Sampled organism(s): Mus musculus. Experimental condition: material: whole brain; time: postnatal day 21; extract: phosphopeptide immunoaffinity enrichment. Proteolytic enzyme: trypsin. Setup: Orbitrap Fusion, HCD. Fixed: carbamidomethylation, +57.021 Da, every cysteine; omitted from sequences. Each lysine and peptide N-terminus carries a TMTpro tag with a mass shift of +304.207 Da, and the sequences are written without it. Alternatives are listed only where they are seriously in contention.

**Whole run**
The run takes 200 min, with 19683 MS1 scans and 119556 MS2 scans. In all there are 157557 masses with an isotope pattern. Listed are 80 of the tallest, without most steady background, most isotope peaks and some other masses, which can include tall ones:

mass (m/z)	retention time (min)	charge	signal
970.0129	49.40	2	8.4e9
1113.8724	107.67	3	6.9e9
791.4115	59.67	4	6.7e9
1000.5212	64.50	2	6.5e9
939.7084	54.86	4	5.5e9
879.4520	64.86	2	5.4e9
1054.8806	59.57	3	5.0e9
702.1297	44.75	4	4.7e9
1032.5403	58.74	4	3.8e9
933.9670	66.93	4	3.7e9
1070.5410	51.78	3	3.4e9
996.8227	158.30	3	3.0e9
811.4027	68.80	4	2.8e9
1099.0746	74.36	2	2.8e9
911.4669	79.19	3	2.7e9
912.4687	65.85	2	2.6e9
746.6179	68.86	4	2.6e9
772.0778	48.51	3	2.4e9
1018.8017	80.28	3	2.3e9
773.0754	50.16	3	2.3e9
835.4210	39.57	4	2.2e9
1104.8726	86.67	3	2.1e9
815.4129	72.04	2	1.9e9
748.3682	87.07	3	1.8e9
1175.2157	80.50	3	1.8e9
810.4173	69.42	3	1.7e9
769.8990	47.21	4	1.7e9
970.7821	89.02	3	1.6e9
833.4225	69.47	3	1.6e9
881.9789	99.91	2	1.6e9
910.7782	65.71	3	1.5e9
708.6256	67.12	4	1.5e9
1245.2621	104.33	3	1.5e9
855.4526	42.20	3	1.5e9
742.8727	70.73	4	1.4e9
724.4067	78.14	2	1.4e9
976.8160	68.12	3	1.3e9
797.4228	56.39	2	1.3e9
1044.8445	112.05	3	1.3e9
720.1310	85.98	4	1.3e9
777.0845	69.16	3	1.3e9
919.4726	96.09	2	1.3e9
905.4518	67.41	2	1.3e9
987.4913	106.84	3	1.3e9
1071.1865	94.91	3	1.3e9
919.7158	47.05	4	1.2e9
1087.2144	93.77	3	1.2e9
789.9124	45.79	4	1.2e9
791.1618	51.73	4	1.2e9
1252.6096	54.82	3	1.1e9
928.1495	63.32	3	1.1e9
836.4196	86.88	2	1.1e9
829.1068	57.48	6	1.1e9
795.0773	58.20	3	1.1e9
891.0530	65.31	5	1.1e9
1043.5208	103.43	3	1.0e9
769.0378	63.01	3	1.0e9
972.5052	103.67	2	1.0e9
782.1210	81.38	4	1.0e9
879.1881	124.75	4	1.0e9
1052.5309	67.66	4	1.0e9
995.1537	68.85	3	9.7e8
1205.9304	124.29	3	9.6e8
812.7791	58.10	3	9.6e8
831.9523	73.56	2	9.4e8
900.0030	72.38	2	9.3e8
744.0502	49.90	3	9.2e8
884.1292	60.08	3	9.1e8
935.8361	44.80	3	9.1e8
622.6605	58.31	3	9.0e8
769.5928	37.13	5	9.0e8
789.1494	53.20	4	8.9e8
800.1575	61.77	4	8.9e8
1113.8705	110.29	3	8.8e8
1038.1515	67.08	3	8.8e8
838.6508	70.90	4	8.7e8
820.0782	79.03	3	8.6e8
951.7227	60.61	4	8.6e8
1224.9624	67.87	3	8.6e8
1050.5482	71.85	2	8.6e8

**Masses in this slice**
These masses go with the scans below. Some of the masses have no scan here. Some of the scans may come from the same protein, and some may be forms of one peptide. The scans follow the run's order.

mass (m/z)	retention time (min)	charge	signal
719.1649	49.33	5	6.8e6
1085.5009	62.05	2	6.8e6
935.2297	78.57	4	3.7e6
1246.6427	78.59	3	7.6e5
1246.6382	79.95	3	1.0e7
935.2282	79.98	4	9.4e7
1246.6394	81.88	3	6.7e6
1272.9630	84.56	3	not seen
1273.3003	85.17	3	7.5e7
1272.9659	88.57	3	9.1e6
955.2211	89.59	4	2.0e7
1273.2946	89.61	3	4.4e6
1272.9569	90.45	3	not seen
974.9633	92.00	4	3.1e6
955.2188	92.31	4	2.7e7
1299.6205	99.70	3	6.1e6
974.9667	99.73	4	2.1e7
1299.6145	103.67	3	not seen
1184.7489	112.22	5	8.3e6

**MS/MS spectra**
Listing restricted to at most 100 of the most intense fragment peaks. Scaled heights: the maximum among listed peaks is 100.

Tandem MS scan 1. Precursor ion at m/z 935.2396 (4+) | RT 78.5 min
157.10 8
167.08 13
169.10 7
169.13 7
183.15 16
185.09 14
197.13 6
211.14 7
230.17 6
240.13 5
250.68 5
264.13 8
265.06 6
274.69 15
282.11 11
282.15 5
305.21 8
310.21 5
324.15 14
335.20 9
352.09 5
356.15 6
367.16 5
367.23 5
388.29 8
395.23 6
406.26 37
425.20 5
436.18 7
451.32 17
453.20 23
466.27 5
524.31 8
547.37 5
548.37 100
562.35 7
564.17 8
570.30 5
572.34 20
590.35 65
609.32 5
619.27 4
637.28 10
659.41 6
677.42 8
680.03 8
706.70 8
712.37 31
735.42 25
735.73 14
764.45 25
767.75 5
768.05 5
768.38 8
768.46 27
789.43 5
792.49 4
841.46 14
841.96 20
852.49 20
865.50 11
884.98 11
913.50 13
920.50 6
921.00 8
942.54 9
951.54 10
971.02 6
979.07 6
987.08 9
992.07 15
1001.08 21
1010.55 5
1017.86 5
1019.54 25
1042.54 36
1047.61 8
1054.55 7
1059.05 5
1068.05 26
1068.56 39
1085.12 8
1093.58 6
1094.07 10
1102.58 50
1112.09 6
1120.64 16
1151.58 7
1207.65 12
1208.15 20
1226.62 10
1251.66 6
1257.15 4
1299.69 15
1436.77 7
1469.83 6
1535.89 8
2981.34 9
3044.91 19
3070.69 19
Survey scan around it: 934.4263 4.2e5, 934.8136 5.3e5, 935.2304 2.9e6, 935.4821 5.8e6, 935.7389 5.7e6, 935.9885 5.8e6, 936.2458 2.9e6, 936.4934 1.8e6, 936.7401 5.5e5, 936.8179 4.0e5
Annotation: 240.13 [internal APA] | 264.13 [internal PSP-H2O] | 282.15 [internal PSP] | 305.21 [cleaved tag] | 324.15 [internal PPE] | 356.15 [internal PEE] | 395.23 [internal PSPL] | 406.26 [b1] | 453.20 [internal PPEE] | 524.31 [y10++] | 562.35 [a3] | 572.34 [b3-H2O] | 590.35 [b3] | 637.28 [internal PSPPEE] | 735.42 [y14++] | 768.05 [y22+++] | 768.38 [y22+++ isotope] | 792.49 [y7] | 841.46 [y16++] | 841.96 [y16++ isotope] | 884.98 [y17++] | 913.50 [b6] | 920.50 [y18++] | 921.00 [y18++ isotope] | 1010.55 [y20-H3PO4++] | 1042.54 [b7] | 1047.61 [y10] | 1102.58 [y22-H3PO4++] | 1151.58 [y22++] | 1207.65 [y24-H3PO4++] | 1208.15 [y24-H3PO4++ isotope] | 1226.62 [b9] | 1299.69 [y26-H3PO4++] | 1436.77 [b11] | 1469.83 [y14]
Potential peptides: {"TPSPPEEPSPLPSPT(+79.97)ASPN(+0.98)HTLAPASPAPVRPR": "90%"}
From: Amphiphysin (Amph, Q7TQF7)

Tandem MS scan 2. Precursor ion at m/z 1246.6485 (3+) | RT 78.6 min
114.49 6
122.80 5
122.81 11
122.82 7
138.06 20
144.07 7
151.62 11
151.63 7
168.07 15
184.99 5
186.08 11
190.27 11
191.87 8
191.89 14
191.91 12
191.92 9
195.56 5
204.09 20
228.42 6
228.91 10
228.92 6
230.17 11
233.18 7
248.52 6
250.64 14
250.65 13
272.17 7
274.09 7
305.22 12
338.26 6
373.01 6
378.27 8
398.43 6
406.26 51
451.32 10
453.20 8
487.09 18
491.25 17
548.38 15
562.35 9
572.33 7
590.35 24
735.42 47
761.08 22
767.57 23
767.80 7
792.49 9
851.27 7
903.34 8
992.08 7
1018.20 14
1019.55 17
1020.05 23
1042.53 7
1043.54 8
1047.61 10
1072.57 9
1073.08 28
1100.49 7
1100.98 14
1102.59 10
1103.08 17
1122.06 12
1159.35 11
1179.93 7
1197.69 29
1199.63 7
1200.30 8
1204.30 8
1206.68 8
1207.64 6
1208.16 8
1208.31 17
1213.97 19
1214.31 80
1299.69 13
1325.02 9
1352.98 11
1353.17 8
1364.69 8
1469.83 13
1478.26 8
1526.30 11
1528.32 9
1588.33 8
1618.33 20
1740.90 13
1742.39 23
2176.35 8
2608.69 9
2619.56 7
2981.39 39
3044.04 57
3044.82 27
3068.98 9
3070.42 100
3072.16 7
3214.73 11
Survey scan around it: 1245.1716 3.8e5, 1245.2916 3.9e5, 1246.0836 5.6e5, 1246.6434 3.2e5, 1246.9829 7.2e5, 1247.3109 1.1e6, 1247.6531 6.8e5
The same neutral mass as scan 1, at another charge and at about the same time. A modification may sit on another residue here, which would move the fragments between the two sites. The peaks in common include scan 1's b1, b3, b7, y7, y10, y14 and y14++.
Annotation: 272.17 [y2] | 305.22 [cleaved tag] | 378.27 [a1] | 406.26 [b1] | 562.35 [a3] | 572.33 [b3-H2O] | 590.35 [b3] | 735.42 [y14++] | 792.49 [y7] | 1019.55 [y20++] | 1020.05 [y20++ isotope] | 1042.53 [b7] | 1043.54 [b7 isotope] | 1047.61 [y10] | 1102.59 [y22-H3PO4++] | 1103.08 [y22-H3PO4++ isotope] | 1207.64 [y24-H3PO4++] | 1213.97 [prec-H3PO4+++] | 1299.69 [y26-H3PO4++] | 1469.83 [y14]
Potential peptides: {"TPSPPEEPSPLPS(+79.97)PTASPN(+0.98)HTLAPASPAPVRPR": "85%"}
From: Amphiphysin (Amph, Q7TQF7)

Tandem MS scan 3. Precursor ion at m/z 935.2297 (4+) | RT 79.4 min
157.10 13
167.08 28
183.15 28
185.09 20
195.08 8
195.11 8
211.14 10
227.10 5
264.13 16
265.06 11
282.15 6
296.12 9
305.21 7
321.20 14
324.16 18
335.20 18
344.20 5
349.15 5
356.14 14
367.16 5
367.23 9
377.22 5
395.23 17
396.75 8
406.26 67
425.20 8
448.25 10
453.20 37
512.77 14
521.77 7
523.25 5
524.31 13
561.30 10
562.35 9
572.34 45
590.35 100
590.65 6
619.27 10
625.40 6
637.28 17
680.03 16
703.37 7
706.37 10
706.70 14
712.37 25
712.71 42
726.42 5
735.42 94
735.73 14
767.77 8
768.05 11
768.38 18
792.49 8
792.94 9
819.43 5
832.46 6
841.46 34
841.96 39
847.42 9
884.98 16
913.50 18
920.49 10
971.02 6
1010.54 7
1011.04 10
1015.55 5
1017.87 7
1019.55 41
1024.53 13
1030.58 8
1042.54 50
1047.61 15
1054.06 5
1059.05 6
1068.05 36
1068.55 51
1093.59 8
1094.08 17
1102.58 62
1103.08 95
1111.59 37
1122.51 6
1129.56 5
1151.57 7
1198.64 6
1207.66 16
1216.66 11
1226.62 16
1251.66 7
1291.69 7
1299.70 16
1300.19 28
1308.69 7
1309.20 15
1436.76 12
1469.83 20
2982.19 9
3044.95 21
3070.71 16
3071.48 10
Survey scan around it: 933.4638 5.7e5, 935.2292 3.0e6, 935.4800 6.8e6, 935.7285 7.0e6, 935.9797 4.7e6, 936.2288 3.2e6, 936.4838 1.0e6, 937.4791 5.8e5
Same neutral mass as scan 2, at another charge. A modification may sit on another residue here, which would move the fragments between the two sites. Shared peaks include that scan's b1, b3, b7, y7, y10, y14 and y14++.
Annotation: 264.13 [internal PSP-H2O] | 282.15 [internal PSP] | 305.21 [cleaved tag] | 324.16 [internal PPE] | 356.14 [internal PEE] | 395.23 [internal PSPL] | 396.75 [y7++] | 406.26 [b1] | 453.20 [internal PPEE] | 524.31 [y10++] | 561.30 [y16+++] | 562.35 [a3] | 572.34 [b3-H2O] | 590.35 [b3] | 637.28 [internal PSPPEE] | 726.42 [y14-H2O++] | 735.42 [y14++] | 768.05 [y22+++] | 768.38 [y22+++ isotope] | 792.49 [y7] | 792.94 [y15++] | 832.46 [y16-H2O++] | 841.46 [y16++] | 841.96 [y16++ isotope] | 884.98 [y17++] | 913.50 [b6] | 920.49 [y18++] | 1010.54 [y20-H3PO4++] | 1011.04 [y20-H3PO4++ isotope] | 1024.53 [b7-H2O] | 1030.58 [y10-NH3] | 1042.54 [b7] | 1047.61 [y10] | 1054.06 [y21-H3PO4++] | 1102.58 [y22-H3PO4++] | 1103.08 [y22-H3PO4++ isotope] | 1151.57 [y22++] | 1207.66 [y24-H3PO4++] | 1226.62 [b9] | 1299.70 [y26-H3PO4++] | 1300.19 [y26-H3PO4++ isotope] | 1436.76 [b11] | 1469.83 [y14]
Potential peptides: {"TPSPPEEPSPLPSPT(+79.97)ASPN(+0.98)HTLAPASPAPVRPR": "90%"}
From: Amphiphysin (Amph, Q7TQF7)

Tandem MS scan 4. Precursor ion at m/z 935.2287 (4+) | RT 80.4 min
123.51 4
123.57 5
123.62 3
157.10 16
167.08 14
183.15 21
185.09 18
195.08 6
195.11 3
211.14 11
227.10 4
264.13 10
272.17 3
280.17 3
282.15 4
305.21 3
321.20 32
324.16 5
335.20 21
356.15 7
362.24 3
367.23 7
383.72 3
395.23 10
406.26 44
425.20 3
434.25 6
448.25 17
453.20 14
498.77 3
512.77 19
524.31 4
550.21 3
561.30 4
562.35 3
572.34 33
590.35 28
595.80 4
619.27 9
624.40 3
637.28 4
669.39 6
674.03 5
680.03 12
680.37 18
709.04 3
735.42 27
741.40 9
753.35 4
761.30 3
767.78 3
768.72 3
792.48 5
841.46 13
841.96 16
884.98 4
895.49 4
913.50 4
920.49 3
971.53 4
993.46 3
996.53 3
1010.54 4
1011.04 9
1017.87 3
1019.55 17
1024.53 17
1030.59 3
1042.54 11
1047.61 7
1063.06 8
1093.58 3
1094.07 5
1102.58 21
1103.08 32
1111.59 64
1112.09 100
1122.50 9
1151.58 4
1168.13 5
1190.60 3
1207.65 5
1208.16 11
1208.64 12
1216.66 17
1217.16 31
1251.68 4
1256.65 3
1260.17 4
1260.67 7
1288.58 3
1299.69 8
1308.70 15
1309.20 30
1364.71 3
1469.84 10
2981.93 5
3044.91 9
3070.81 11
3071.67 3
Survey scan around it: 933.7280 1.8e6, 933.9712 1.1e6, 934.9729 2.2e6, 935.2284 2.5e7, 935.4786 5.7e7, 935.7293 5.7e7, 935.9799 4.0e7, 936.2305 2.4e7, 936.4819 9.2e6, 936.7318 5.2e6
The same precursor as scan 3. A modification may sit on another residue here, which would move the fragments between the two sites. The peaks in common include that scan's y10, y10++, y14, y14++, y16++, y17++, y18++ and y22++.
Annotation: 264.13 [internal PSP-H2O] | 272.17 [y2] | 282.15 [internal PSP] | 305.21 [cleaved tag] | 324.16 [internal PPE] | 356.15 [internal PEE] | 395.23 [internal PSPL] | 406.26 [b1] | 453.20 [internal PPEE] | 524.31 [y10++] | 562.35 [a3] | 572.34 [b3-H2O] | 590.35 [b3] | 624.40 [y5] | 637.28 [internal PSPPEE] | 669.39 [b4-H2O] | 680.03 [y20+++] | 680.37 [y20+++ isotope] | 735.42 [y14++] | 792.48 [y7] | 841.46 [y16++] | 841.96 [y16++ isotope] | 884.98 [y17++] | 895.49 [b6-H2O] | 913.50 [b6] | 920.49 [y18++] | 1010.54 [y20-H2O++] | 1011.04 [y20-NH3++] | 1019.55 [y20++] | 1024.53 [b7-H2O] | 1030.59 [y10-NH3] | 1042.54 [b7] | 1047.61 [y10] | 1102.58 [y22-H3PO4++] | 1103.08 [y22-H3PO4++ isotope] | 1151.58 [y22++] | 1207.65 [y24-H3PO4++] | 1208.16 [y24-H3PO4++ isotope] | 1256.65 [y24++] | 1299.69 [y26-H3PO4++] | 1469.84 [y14]
Potential peptides: {"TPSPPEEPSPLPS(+79.97)PTASPN(+0.98)HTLAPASPAPVRPR": "90%"}
From: Amphiphysin (Amph, Q7TQF7)

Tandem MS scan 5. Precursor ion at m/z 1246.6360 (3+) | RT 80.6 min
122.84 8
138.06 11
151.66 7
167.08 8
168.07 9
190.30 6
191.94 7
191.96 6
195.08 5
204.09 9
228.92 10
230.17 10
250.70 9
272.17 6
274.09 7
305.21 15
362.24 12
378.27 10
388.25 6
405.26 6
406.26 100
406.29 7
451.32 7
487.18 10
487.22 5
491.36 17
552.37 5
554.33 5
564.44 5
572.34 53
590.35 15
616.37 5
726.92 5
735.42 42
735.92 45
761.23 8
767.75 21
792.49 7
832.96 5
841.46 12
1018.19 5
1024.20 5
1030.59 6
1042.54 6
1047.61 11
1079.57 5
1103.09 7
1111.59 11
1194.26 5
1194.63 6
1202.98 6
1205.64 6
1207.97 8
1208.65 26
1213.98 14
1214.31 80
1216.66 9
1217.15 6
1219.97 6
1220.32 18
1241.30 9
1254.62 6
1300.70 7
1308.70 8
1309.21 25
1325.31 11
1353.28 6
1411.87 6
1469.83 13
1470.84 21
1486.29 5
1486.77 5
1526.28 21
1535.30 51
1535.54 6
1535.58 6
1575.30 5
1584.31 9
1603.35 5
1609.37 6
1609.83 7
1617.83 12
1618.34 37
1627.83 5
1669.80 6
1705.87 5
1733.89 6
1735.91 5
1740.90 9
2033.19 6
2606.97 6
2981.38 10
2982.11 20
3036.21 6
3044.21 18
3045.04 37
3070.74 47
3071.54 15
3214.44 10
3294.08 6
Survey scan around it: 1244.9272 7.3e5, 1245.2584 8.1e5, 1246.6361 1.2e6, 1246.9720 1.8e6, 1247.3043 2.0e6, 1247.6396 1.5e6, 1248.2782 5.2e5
Same neutral mass as scan 4, in a different charge state and at about the same time. A modification may sit on another residue here, which would move the fragments between the two sites. Recurring here: scan 4's b3, b7, y2, y7, y10, y14, y14++ and y16++.
Annotation: 272.17 [y2] | 305.21 [cleaved tag] | 378.27 [a1] | 406.26 [b1] | 572.34 [b3-H2O] | 590.35 [b3] | 616.37 [y12++] | 735.42 [y14++] | 735.92 [y14++ isotope] | 792.49 [y7] | 841.46 [y16++] | 1030.59 [y10-NH3] | 1042.54 [b7] | 1047.61 [y10] | 1103.09 [y22-NH3++] | 1111.59 [y22++] | 1213.98 [prec-H3PO4+++] | 1216.66 [y24++] | 1469.83 [y14] | 1470.84 [y14 isotope] | 1617.83 [y32-H3PO4++] | 1618.34 [y32-H3PO4++ isotope]
Potential peptides: {"TPSPPEEPS(+79.97)PLPSPTASPN(+0.98)HTLAPASPAPVRPR": "90%"}
From: Amphiphysin (Amph, Q7TQF7)

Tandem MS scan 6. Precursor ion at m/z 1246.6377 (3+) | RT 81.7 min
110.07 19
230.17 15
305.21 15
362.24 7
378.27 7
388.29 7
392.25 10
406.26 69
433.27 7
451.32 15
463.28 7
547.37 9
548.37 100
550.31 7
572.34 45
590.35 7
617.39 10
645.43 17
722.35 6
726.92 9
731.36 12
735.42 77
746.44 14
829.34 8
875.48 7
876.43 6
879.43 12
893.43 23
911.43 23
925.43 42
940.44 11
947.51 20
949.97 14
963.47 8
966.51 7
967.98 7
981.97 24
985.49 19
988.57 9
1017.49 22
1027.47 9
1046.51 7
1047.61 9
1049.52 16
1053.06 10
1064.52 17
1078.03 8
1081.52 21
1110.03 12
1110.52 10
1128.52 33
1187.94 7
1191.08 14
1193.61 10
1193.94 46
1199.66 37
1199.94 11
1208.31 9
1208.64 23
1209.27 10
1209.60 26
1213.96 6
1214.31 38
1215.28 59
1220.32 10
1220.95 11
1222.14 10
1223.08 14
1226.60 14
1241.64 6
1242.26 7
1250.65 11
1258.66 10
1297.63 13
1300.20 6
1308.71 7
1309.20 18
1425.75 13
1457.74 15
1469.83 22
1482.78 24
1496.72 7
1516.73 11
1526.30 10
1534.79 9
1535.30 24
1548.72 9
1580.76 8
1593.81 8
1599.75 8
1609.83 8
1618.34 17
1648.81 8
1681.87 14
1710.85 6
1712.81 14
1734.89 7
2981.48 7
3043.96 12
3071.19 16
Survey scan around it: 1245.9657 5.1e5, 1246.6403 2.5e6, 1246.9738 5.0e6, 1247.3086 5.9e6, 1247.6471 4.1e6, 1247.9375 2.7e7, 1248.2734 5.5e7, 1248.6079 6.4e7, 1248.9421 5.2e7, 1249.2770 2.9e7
Annotation: 110.07 [immonium H] | 305.21 [cleaved tag] | 378.27 [a1] | 406.26 [b1] | 572.34 [b3-H3PO4] | 735.42 [y14++] | 875.48 [y17-H2O++] | 1047.61 [y10] | 1469.83 [y14] | 1516.73 [b11]
Potential peptides: {"TPS(+79.97)PPEEPSPLPSPTASPNHTLAPASPAPVRPR selected as M+1": "30%", "TPSPPEEPS(+79.97)PLPSPTASPNHTLAPASPAPVRPR selected as M+1": "15%", "TPSPPEEPSPLPS(+79.97)PTASPN(+0.98)HTLAPASPAPVRPR": "5%"}
From: Amphiphysin (Amph, Q7TQF7), if the peptide is right

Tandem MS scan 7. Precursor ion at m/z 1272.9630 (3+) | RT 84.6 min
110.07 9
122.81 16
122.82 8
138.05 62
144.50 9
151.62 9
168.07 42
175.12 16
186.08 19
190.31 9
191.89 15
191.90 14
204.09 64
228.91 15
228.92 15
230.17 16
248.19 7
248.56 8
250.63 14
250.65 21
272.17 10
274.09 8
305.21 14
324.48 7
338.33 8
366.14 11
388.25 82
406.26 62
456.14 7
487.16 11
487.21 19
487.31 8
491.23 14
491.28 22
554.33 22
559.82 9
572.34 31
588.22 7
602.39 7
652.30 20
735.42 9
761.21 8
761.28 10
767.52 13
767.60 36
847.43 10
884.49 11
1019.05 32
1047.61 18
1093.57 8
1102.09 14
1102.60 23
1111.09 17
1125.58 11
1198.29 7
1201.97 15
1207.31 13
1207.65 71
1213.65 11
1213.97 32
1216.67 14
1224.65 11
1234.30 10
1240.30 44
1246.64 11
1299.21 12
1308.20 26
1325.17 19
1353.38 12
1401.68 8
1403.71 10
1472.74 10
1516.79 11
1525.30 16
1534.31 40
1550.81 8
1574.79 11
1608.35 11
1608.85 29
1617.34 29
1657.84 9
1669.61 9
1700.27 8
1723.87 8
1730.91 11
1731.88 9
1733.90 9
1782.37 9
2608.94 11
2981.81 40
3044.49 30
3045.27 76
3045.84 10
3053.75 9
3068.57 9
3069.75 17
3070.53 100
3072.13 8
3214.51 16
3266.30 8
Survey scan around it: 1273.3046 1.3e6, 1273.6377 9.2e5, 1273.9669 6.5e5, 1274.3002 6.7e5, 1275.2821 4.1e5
Annotation: 110.07 [immonium H] | 175.12 [y1] | 272.17 [y2] | 305.21 [cleaved tag] | 406.26 [b1] | 559.82 [y11++] | 572.34 [b3-H3PO4] | 652.30 [b3-H2O] | 735.42 [y14++] | 884.49 [y17++] | 1019.05 [y20++] | 1047.61 [y10] | 1102.09 [y22-H2O++] | 1102.60 [y22-H2O++ isotope] | 1111.09 [y22++] | 1207.65 [y24-NH3++] | 1240.30 [prec-H3PO4+++] | 1299.21 [y26-H3PO4++] | 1403.71 [y27-H2O++] | 1525.30 [y30-H3PO4++]
Potential peptides: {"TPS(+79.97)PPEEPS(+79.97)PLPSPTASPNHTLAPASPAPVRPR": "25%", "T(+79.97)PS(+79.97)PPEEPSPLPSPTASPNHTLAPASPAPVRPR": "25%", "T(+79.97)PSPPEEPS(+79.97)PLPSPTASPNHTLAPASPAPVRPR": "15%", "TPS(+79.97)PPEEPSPLPS(+79.97)PTASPNHTLAPASPAPVRPR": "15%"}
The fragments leave the site open.
From: Amphiphysin (Amph, Q7TQF7), if the peptide is right

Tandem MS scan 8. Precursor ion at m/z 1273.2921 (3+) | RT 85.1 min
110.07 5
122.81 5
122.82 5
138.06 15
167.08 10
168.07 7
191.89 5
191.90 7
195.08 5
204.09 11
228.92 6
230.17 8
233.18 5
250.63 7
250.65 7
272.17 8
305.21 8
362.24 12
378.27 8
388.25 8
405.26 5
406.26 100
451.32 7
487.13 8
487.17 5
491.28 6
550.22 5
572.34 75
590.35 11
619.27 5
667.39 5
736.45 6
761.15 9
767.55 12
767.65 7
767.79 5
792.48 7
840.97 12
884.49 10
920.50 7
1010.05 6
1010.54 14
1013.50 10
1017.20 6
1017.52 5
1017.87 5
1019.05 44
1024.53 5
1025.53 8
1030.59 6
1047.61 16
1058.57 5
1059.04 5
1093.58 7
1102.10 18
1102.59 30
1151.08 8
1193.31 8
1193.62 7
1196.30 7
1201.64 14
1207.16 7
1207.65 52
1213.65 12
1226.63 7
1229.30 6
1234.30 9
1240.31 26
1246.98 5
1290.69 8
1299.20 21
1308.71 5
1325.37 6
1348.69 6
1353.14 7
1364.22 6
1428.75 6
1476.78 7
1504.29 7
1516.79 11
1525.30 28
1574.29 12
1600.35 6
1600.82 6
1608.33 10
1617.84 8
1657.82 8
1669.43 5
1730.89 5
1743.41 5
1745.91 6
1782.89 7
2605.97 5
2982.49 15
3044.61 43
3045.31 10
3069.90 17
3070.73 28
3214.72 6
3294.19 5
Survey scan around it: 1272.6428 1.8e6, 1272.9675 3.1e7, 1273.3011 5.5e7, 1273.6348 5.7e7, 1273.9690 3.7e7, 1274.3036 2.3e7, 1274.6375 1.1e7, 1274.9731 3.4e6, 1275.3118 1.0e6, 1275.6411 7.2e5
Annotation: 110.07 [immonium H] | 272.17 [y2] | 305.21 [cleaved tag] | 378.27 [a1] | 406.26 [b1] | 572.34 [b3-H3PO4] | 792.48 [y7] | 840.97 [y16++] | 884.49 [y17++] | 1010.05 [y20-H2O++] | 1010.54 [y20-NH3++] | 1019.05 [y20++] | 1024.53 [b7-H3PO4] | 1025.53 [b7-H3PO4 isotope] | 1030.59 [y10-NH3] | 1047.61 [y10] | 1102.10 [y22-H3PO4++] | 1102.59 [y22-H3PO4++ isotope] | 1151.08 [y22++] | 1207.16 [y24-H3PO4++] | 1240.31 [prec-H3PO4+++] | 1299.20 [y26-H3PO4++] | 1476.78 [y29-H3PO4++] | 1525.30 [y30-H3PO4++] | 1574.29 [y30++]
Potential peptides: {"TPS(+79.97)PPEEPSPLPS(+79.97)PTASPNHTLAPASPAPVRPR selected as M+1": "75%", "TPS(+79.97)PPEEPSPLPSPTAS(+79.97)PNHTLAPASPAPVRPR selected as M+1": "5%", "TPS(+79.97)PPEEPSPLPSPT(+79.97)ASPNHTLAPASPAPVRPR selected as M+1": "5%"}
The fragments leave the site open.
From: Amphiphysin (Amph, Q7TQF7)

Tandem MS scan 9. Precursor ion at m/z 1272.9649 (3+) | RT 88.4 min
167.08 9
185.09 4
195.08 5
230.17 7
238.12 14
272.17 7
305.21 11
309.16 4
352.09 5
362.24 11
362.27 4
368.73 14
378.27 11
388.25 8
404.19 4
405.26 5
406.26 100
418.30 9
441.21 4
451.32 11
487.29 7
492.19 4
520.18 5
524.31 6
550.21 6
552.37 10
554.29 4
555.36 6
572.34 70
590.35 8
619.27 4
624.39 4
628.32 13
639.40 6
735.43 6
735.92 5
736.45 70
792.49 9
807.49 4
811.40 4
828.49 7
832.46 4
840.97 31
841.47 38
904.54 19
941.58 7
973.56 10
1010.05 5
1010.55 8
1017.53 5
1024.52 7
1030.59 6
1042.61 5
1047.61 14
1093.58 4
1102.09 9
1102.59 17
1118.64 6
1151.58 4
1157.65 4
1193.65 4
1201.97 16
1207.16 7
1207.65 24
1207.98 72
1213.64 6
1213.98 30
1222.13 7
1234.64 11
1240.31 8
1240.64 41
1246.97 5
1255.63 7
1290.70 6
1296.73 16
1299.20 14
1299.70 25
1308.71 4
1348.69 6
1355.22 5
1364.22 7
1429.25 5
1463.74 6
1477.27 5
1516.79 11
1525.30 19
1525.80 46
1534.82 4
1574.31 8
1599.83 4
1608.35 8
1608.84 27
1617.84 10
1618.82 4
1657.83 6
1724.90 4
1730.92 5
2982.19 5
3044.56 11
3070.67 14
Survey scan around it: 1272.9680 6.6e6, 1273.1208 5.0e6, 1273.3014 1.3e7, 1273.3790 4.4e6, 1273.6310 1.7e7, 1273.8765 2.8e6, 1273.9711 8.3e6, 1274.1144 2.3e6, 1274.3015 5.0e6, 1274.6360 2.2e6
Against scan 1, this peptide measures about 78.94 Da heavier. Shared peaks include scan 1's b1, y7, y10 and y10++.
Annotation: 272.17 [y2] | 305.21 [cleaved tag] | 378.27 [a1] | 406.26 [b1] | 524.31 [y10++] | 572.34 [b3-H3PO4] | 624.39 [y5] | 792.49 [y7] | 832.46 [y16-NH3++] | 840.97 [y16++] | 841.47 [y16++ isotope] | 1010.05 [y20-H3PO4++] | 1010.55 [y20-H3PO4++ isotope] | 1030.59 [y10-NH3] | 1047.61 [y10] | 1102.09 [y22-H3PO4++] | 1102.59 [y22-H3PO4++ isotope] | 1118.64 [y11] | 1207.16 [y24-H3PO4++] | 1240.31 [prec-H3PO4+++] | 1299.20 [y26-H3PO4++] | 1299.70 [y26-H3PO4++ isotope] | 1525.30 [y30-H3PO4++] | 1525.80 [y30-H3PO4++ isotope]
Potential peptides: {"TPS(+79.97)PPEEPSPLPSPTAS(+79.97)PNHTLAPASPAPVRPR": "65%", "TPS(+79.97)PPEEPSPLPSPT(+79.97)ASPNHTLAPASPAPVRPR": "10%", "TPS(+79.97)PPEEPSPLPS(+79.97)PTASPNHTLAPASPAPVRPR": "10%"}
The fragments leave the site open.
From: Amphiphysin (Amph, Q7TQF7)

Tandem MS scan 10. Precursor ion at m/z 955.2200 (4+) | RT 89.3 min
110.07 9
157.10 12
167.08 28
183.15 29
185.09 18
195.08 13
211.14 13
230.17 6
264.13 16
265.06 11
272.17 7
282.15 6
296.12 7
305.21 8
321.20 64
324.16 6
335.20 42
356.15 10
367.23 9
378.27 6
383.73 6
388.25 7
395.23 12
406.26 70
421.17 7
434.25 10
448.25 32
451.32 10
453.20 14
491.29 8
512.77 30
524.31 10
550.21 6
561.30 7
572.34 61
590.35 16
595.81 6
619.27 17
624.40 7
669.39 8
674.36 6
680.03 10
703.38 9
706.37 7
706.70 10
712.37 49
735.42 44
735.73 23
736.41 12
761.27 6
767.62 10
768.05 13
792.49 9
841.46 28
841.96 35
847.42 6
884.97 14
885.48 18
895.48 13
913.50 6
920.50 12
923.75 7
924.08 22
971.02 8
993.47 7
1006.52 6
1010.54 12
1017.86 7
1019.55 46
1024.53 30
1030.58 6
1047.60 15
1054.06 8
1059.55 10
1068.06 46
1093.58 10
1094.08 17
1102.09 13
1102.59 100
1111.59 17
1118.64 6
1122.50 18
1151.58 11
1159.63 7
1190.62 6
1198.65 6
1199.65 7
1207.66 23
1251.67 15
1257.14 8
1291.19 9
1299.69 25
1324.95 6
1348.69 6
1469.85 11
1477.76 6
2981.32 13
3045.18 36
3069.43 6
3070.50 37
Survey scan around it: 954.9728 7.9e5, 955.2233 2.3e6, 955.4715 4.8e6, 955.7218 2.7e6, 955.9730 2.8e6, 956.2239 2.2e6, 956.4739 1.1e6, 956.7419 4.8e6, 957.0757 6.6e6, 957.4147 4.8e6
Compared with scan 1, the neutral mass is about 79.92 Da heavier. Recurring here: that scan's y10++, y14, y14++, y16++, y17++, y18++, y22++ and y22+++.
Annotation: 110.07 [immonium H] | 264.13 [internal PSP-H2O] | 272.17 [y2] | 282.15 [internal PSP] | 305.21 [cleaved tag] | 324.16 [internal PPE] | 356.15 [internal PEE] | 378.27 [a1] | 395.23 [internal PSPL] | 406.26 [b1] | 453.20 [internal PPEE] | 524.31 [y10++] | 561.30 [y16+++] | 572.34 [b3-H3PO4] | 624.40 [y5] | 669.39 [b4-H3PO4] | 680.03 [y20+++] | 735.42 [y14++] | 768.05 [y22+++] | 792.49 [y7] | 841.46 [y16++] | 841.96 [y16++ isotope] | 884.97 [y17++] | 885.48 [y17++ isotope] | 895.48 [b6-H3PO4] | 920.50 [y18++] | 971.02 [y19++] | 993.47 [b6] | 1010.54 [y20-H2O++] | 1019.55 [y20++] | 1024.53 [b7-H3PO4] | 1030.58 [y10-NH3] | 1047.60 [y10] | 1054.06 [y21-H3PO4++] | 1102.59 [y22-H3PO4++] | 1118.64 [y11] | 1122.50 [b7] | 1151.58 [y22++] | 1207.66 [y24-H3PO4++] | 1299.69 [y26-H3PO4++] | 1348.69 [y26++] | 1469.85 [y14]
Potential peptides: {"TPS(+79.97)PPEEPSPLPS(+79.97)PTASPN(+0.98)HTLAPASPAPVRPR": "90%"}
From: Amphiphysin (Amph, Q7TQF7)

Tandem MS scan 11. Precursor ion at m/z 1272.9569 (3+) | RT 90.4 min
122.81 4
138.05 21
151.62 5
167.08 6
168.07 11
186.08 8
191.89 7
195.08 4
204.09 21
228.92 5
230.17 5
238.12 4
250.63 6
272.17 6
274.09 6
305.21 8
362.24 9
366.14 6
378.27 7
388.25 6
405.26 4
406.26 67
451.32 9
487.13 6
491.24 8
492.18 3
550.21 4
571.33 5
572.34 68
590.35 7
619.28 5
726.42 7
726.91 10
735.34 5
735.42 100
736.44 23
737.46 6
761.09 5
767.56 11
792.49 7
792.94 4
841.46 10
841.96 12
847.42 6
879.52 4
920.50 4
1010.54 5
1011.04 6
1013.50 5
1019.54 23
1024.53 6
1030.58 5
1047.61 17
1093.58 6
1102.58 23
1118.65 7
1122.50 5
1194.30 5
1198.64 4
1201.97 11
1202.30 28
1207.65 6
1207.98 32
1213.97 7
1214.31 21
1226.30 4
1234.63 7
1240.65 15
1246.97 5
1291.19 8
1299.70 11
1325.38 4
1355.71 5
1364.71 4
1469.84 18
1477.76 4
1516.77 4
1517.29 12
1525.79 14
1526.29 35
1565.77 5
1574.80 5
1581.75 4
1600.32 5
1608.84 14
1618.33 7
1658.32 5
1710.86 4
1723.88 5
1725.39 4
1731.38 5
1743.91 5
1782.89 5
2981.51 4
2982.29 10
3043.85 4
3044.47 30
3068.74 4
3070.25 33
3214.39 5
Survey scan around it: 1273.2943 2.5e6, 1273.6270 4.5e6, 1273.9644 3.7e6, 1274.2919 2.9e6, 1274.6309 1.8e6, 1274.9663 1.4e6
Annotation: 272.17 [y2] | 305.21 [cleaved tag] | 378.27 [a1] | 406.26 [b1] | 572.34 [b3-H3PO4] | 726.42 [y14-H2O++] | 726.91 [y14-NH3++] | 735.42 [y14++] | 792.49 [y7] | 879.52 [y8] | 1010.54 [y20-NH3++] | 1011.04 [y20-NH3++ isotope] | 1024.53 [b7-H3PO4] | 1030.58 [y10-NH3] | 1047.61 [y10] | 1102.58 [y22-NH3++] | 1118.65 [y11] | 1122.50 [b7] | 1207.65 [y24-NH3++] | 1469.84 [y14] | 1516.77 [y29-H2O++] | 1565.77 [y30-NH3++]
Potential peptides: {"TPS(+79.97)PPEEPS(+79.97)PLPSPTASPNHTLAPASPAPVRPR": "40%", "TPS(+79.97)PPEEPSPLPS(+79.97)PTASPNHTLAPASPAPVRPR": "25%", "TPS(+79.97)PPEEPSPLPSPTAS(+79.97)PNHTLAPASPAPVRPR": "15%"}
The fragments leave the site open.
From: Amphiphysin (Amph, Q7TQF7), if the peptide is right

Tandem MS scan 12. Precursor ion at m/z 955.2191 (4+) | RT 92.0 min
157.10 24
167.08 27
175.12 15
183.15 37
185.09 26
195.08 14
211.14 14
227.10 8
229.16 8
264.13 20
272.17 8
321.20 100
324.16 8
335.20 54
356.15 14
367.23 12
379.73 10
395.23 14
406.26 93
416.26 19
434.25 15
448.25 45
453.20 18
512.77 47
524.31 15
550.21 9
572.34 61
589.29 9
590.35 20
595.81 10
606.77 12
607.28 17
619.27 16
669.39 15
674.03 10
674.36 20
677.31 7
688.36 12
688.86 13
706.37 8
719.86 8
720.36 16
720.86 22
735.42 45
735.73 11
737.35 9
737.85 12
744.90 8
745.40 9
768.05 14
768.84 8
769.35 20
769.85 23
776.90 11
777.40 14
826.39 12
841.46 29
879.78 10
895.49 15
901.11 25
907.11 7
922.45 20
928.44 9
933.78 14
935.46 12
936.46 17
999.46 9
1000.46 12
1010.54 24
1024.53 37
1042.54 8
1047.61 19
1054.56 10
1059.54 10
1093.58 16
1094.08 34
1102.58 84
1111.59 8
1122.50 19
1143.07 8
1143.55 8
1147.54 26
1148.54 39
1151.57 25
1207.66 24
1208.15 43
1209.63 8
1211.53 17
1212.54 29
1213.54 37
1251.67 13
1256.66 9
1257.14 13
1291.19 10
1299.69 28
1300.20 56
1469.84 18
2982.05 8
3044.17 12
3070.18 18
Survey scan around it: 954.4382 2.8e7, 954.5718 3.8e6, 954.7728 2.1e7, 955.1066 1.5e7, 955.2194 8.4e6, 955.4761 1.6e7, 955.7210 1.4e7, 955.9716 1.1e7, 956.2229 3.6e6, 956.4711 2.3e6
Annotation: 175.12 [y1] | 272.17 [y2] | 324.16 [internal PPE] | 356.15 [internal PEE] | 395.23 [internal PLPS] | 406.26 [b1] | 453.20 [internal PPEE] | 524.31 [y10++] | 572.34 [b3-H3PO4] | 669.39 [b4-H3PO4] | 735.42 [y14++] | 895.49 [b6-H3PO4] | 1010.54 [y20-NH3++] | 1024.53 [b7-H3PO4] | 1047.61 [y10] | 1102.58 [y22-NH3++] | 1122.50 [b7] | 1207.66 [y24-NH3++] | 1208.15 [y24-NH3++ isotope] | 1469.84 [y14]
Potential peptides: {"TPS(+79.97)PPEEPS(+79.97)PLPSPTASPNHTLAPASPAPVRPR selected as M+1": "35%", "TPS(+79.97)PPEEPSPLPS(+79.97)PTASPNHTLAPASPAPVRPR selected as M+1": "30%", "TPS(+79.97)PPEEPSPLPSPTAS(+79.97)PNHTLAPASPAPVRPR selected as M+1": "20%"}
The fragments leave the site open.
From: Amphiphysin (Amph, Q7TQF7)

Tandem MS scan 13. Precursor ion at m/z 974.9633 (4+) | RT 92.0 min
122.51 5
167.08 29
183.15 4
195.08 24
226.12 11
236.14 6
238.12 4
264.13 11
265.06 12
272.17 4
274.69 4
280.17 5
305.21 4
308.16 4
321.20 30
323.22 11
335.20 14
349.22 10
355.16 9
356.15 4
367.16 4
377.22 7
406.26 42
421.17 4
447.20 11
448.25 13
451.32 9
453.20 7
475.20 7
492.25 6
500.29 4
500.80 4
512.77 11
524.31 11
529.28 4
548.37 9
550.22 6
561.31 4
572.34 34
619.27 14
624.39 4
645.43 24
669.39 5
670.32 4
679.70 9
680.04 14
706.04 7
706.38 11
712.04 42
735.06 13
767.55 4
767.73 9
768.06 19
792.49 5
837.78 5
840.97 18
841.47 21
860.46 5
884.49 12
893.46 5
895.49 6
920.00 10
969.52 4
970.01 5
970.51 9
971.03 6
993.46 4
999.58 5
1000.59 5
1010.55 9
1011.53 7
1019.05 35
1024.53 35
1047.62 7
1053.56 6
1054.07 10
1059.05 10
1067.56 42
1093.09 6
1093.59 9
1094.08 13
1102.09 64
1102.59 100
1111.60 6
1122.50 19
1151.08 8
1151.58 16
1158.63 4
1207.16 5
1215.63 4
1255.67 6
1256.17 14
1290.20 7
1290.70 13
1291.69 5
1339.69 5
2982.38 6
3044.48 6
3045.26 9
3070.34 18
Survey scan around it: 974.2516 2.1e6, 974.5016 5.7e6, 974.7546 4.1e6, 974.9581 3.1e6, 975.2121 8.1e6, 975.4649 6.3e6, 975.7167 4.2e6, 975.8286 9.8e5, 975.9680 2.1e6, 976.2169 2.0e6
Relative to scan 10, the neutral mass is about 78.97 Da heavier. Shared peaks include scan 10's b1, b6, b7, y2, y5, y7, y10 and y10++.
Annotation: 272.17 [y2] | 305.21 [cleaved tag] | 356.15 [internal PEE] | 406.26 [b1] | 453.20 [internal PPEE] | 475.20 [internal PS(+79.97)PL] | 524.31 [y10++] | 572.34 [b3-H3PO4] | 624.39 [y5] | 669.39 [b4-H3PO4] | 670.32 [b3] | 679.70 [y20+++] | 680.04 [y20+++ isotope] | 767.73 [y22+++] | 768.06 [y22+++ isotope] | 792.49 [y7] | 840.97 [y16++] | 841.47 [y16++ isotope] | 884.49 [y17++] | 895.49 [b6-H3PO4] | 920.00 [y18++] | 993.46 [b6] | 1010.55 [y20-NH3++] | 1019.05 [y20++] | 1024.53 [b7-H3PO4] | 1047.62 [y10] | 1053.56 [y21-H3PO4++] | 1054.07 [y21-H3PO4++ isotope] | 1102.09 [y22-H3PO4++] | 1102.59 [y22-H3PO4++ isotope] | 1122.50 [b7] | 1151.08 [y22++] | 1151.58 [y22++ isotope] | 1158.63 [y23-H3PO4++] | 1207.16 [y24-H3PO4++]
Potential peptides: {"TPS(+79.97)PPEEPS(+79.97)PLPS(+79.97)PTASPNHTLAPASPAPVRPR": "98%"}
From: Amphiphysin (Amph, Q7TQF7)

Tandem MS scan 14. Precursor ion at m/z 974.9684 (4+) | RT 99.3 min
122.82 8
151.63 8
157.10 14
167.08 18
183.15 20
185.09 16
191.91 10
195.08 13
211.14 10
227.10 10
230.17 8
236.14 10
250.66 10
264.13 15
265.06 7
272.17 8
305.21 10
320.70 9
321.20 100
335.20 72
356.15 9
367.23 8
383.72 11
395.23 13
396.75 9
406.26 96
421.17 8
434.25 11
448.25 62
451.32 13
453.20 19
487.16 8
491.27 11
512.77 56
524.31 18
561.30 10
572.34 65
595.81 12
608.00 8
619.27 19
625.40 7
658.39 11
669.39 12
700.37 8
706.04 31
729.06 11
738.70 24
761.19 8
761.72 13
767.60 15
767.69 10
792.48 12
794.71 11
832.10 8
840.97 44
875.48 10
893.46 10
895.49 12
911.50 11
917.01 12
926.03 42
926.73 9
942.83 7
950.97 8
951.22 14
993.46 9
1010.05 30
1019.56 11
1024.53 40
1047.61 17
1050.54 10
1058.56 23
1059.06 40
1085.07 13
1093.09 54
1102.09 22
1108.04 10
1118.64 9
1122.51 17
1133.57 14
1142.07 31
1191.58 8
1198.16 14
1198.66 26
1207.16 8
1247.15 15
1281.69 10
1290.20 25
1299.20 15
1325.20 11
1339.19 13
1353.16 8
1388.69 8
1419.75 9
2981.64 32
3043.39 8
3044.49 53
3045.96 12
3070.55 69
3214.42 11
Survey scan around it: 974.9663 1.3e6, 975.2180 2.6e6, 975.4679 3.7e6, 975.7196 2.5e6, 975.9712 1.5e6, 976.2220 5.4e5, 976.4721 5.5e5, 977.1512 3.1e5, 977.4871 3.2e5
The same precursor as scan 13, but 7 min later. A modification may sit on another residue here, which would move the fragments between the two sites. Recurring here: that scan's b1, b6, b7, y2, y7, y10, y10++ and y16++.
Annotation: 272.17 [y2] | 305.21 [cleaved tag] | 356.15 [internal PEE] | 395.23 [internal PSPL] | 396.75 [y7++] | 406.26 [b1] | 453.20 [internal PPEE] | 524.31 [y10++] | 572.34 [b3-H3PO4] | 669.39 [b4-H3PO4] | 792.48 [y7] | 840.97 [y16++] | 875.48 [y17-H3PO4++] | 895.49 [b6-H3PO4] | 950.97 [y18-H2O++] | 993.46 [b6] | 1010.05 [y20-H3PO4++] | 1024.53 [b7-H3PO4] | 1047.61 [y10] | 1118.64 [y11] | 1122.51 [b7] | 1142.07 [y22-H3PO4++] | 1247.15 [y24-H3PO4++] | 1339.19 [y26-H3PO4++]
Potential peptides: {"TPS(+79.97)PPEEPSPLPS(+79.97)PTAS(+79.97)PNHTLAPASPAPVRPR": "50%", "TPS(+79.97)PPEEPS(+79.97)PLPSPTAS(+79.97)PNHTLAPASPAPVRPR": "35%"}
The fragments leave the site open.
From: Amphiphysin (Amph, Q7TQF7)

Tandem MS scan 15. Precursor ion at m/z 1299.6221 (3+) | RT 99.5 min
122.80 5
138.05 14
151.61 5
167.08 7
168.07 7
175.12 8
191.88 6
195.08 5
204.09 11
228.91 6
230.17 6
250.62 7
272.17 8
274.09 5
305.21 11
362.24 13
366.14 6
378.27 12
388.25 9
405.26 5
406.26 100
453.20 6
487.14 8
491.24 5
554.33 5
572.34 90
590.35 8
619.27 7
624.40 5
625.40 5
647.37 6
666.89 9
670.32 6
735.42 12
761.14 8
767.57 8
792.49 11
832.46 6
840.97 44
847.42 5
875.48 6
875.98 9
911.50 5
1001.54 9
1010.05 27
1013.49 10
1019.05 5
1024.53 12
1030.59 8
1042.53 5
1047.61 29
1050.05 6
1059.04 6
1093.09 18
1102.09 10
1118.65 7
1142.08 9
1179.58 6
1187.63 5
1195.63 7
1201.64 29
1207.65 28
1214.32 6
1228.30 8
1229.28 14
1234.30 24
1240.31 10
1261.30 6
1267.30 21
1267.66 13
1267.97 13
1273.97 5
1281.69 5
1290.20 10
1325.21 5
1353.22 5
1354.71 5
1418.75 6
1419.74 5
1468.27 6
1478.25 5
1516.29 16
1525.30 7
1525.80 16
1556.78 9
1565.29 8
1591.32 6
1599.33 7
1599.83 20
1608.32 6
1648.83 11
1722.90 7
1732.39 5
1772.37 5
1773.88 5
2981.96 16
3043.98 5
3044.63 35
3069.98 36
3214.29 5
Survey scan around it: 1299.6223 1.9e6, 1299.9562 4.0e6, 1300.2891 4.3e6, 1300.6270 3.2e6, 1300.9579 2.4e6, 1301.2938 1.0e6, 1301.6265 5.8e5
The same neutral mass as scan 13, at another charge, but 7 min later. A modification may sit on another residue here, which would move the fragments between the two sites. Recurring here: scan 13's b1, b3, y2, y5, y7, y10 and y16++.
Annotation: 175.12 [y1] | 272.17 [y2] | 305.21 [cleaved tag] | 378.27 [a1] | 406.26 [b1] | 453.20 [internal PPEE] | 572.34 [b3-H3PO4] | 624.40 [y5] | 666.89 [y13++] | 670.32 [b3] | 735.42 [y14++] | 792.49 [y7] | 832.46 [y16-NH3++] | 840.97 [y16++] | 875.48 [y17-H3PO4++] | 875.98 [y17-H3PO4++ isotope] | 1010.05 [y20-H3PO4++] | 1024.53 [b7-H3PO4] | 1047.61 [y10] | 1059.04 [y20++] | 1118.65 [y11] | 1142.08 [y22-H3PO4++] | 1418.75 [b11-H3PO4] | 1565.29 [y30-H3PO4++]
Potential peptides: {"TPS(+79.97)PPEEPSPLPS(+79.97)PTAS(+79.97)PNHTLAPASPAPVRPR": "80%"}
From: Amphiphysin (Amph, Q7TQF7), if the peptide is right

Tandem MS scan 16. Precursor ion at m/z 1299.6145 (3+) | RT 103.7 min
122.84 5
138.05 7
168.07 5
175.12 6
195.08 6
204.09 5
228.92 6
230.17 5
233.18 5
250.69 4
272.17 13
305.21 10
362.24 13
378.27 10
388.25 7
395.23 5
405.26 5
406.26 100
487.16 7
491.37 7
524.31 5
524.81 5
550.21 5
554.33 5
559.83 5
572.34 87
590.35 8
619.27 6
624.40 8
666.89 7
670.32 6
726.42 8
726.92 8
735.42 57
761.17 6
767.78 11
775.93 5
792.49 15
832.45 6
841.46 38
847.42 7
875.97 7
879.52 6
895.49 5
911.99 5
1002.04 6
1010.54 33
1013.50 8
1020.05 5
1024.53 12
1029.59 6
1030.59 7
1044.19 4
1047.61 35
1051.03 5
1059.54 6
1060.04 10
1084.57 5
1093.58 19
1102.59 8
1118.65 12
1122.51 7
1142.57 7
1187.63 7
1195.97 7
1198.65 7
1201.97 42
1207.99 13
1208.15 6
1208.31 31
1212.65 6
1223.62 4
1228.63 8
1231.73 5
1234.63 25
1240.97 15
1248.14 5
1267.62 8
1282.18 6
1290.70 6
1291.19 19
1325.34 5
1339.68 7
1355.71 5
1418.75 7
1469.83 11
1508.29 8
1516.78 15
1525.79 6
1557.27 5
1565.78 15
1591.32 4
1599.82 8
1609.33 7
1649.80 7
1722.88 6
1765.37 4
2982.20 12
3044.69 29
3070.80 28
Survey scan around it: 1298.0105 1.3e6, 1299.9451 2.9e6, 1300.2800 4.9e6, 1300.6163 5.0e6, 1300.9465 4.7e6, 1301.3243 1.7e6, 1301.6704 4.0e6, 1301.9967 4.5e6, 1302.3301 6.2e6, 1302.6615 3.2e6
Annotation: 175.12 [y1] | 272.17 [y2] | 305.21 [cleaved tag] | 378.27 [a1] | 395.23 [internal PSPL] | 406.26 [b1] | 524.31 [y10++] | 524.81 [y10++ isotope] | 559.83 [y11++] | 572.34 [b3-H3PO4] | 624.40 [y5] | 666.89 [y13++] | 670.32 [b3] | 726.42 [y14-H2O++] | 726.92 [y14-NH3++] | 735.42 [y14++] | 792.49 [y7] | 832.45 [y16-NH3++] | 879.52 [y8] | 895.49 [b6-H3PO4] | 1024.53 [b7-H3PO4] | 1029.59 [y10-H2O] | 1030.59 [y10-NH3] | 1047.61 [y10] | 1118.65 [y11] | 1122.51 [b7] | 1231.73 [y12] | 1418.75 [b11-H3PO4] | 1469.83 [y14]
Potential peptides: {"TPS(+79.97)PPEEPSPLPS(+79.97)PTAS(+79.97)PNHTLAPASPAPVRPR": "35%", "TPS(+79.97)PPEEPS(+79.97)PLPS(+79.97)PTASPNHTLAPASPAPVRPR": "20%", "TPS(+79.97)PPEEPSPLPS(+79.97)PT(+79.97)ASPNHTLAPASPAPVRPR": "15%", "TPS(+79.97)PPEEPS(+79.97)PLPSPTAS(+79.97)PNHTLAPASPAPVRPR": "10%"}
The fragments leave the site open.
From: Amphiphysin (Amph, Q7TQF7), if the peptide is right

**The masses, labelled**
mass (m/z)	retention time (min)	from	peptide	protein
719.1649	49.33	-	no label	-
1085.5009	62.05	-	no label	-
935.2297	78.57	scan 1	TPSPPEEPSPLPSPT(+79.97)ASPN(+0.98)HTLAPASPAPVRPR	Amph
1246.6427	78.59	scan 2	TPSPPEEPSPLPS(+79.97)PTASPN(+0.98)HTLAPASPAPVRPR	Amph
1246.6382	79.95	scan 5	TPSPPEEPS(+79.97)PLPSPTASPN(+0.98)HTLAPASPAPVRPR	Amph
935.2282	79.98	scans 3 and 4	TPSPPEEPSPLPSPT(+79.97)ASPN(+0.98)HTLAPASPAPVRPR	Amph
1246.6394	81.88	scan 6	TPS(+79.97)PPEEPSPLPSPTASPNHTLAPASPAPVRPR selected as M+1 (only a guess)	Amph, if the peptide is right
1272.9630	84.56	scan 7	TPS(+79.97)PPEEPS(+79.97)PLPSPTASPNHTLAPASPAPVRPR (only a guess)	Amph, if the peptide is right
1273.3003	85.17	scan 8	TPS(+79.97)PPEEPSPLPS(+79.97)PTASPNHTLAPASPAPVRPR selected as M+1 (site uncertain)	Amph
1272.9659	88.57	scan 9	TPS(+79.97)PPEEPSPLPSPTAS(+79.97)PNHTLAPASPAPVRPR (site uncertain)	Amph
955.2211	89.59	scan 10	TPS(+79.97)PPEEPSPLPS(+79.97)PTASPN(+0.98)HTLAPASPAPVRPR	Amph
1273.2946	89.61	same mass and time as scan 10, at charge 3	TPS(+79.97)PPEEPSPLPS(+79.97)PTASPN(+0.98)HTLAPASPAPVRPR	Amph
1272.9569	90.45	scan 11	TPS(+79.97)PPEEPS(+79.97)PLPSPTASPNHTLAPASPAPVRPR (only a guess)	Amph, if the peptide is right
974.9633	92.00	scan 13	TPS(+79.97)PPEEPS(+79.97)PLPS(+79.97)PTASPNHTLAPASPAPVRPR	Amph
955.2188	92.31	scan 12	TPS(+79.97)PPEEPS(+79.97)PLPSPTASPNHTLAPASPAPVRPR selected as M+1 (site uncertain)	Amph
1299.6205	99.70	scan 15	TPS(+79.97)PPEEPSPLPS(+79.97)PTAS(+79.97)PNHTLAPASPAPVRPR (uncertain)	Amph, if the peptide is right
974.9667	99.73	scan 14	TPS(+79.97)PPEEPSPLPS(+79.97)PTAS(+79.97)PNHTLAPASPAPVRPR (site uncertain)	Amph
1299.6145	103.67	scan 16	TPS(+79.97)PPEEPSPLPS(+79.97)PTAS(+79.97)PNHTLAPASPAPVRPR (only a guess)	Amph, if the peptide is right
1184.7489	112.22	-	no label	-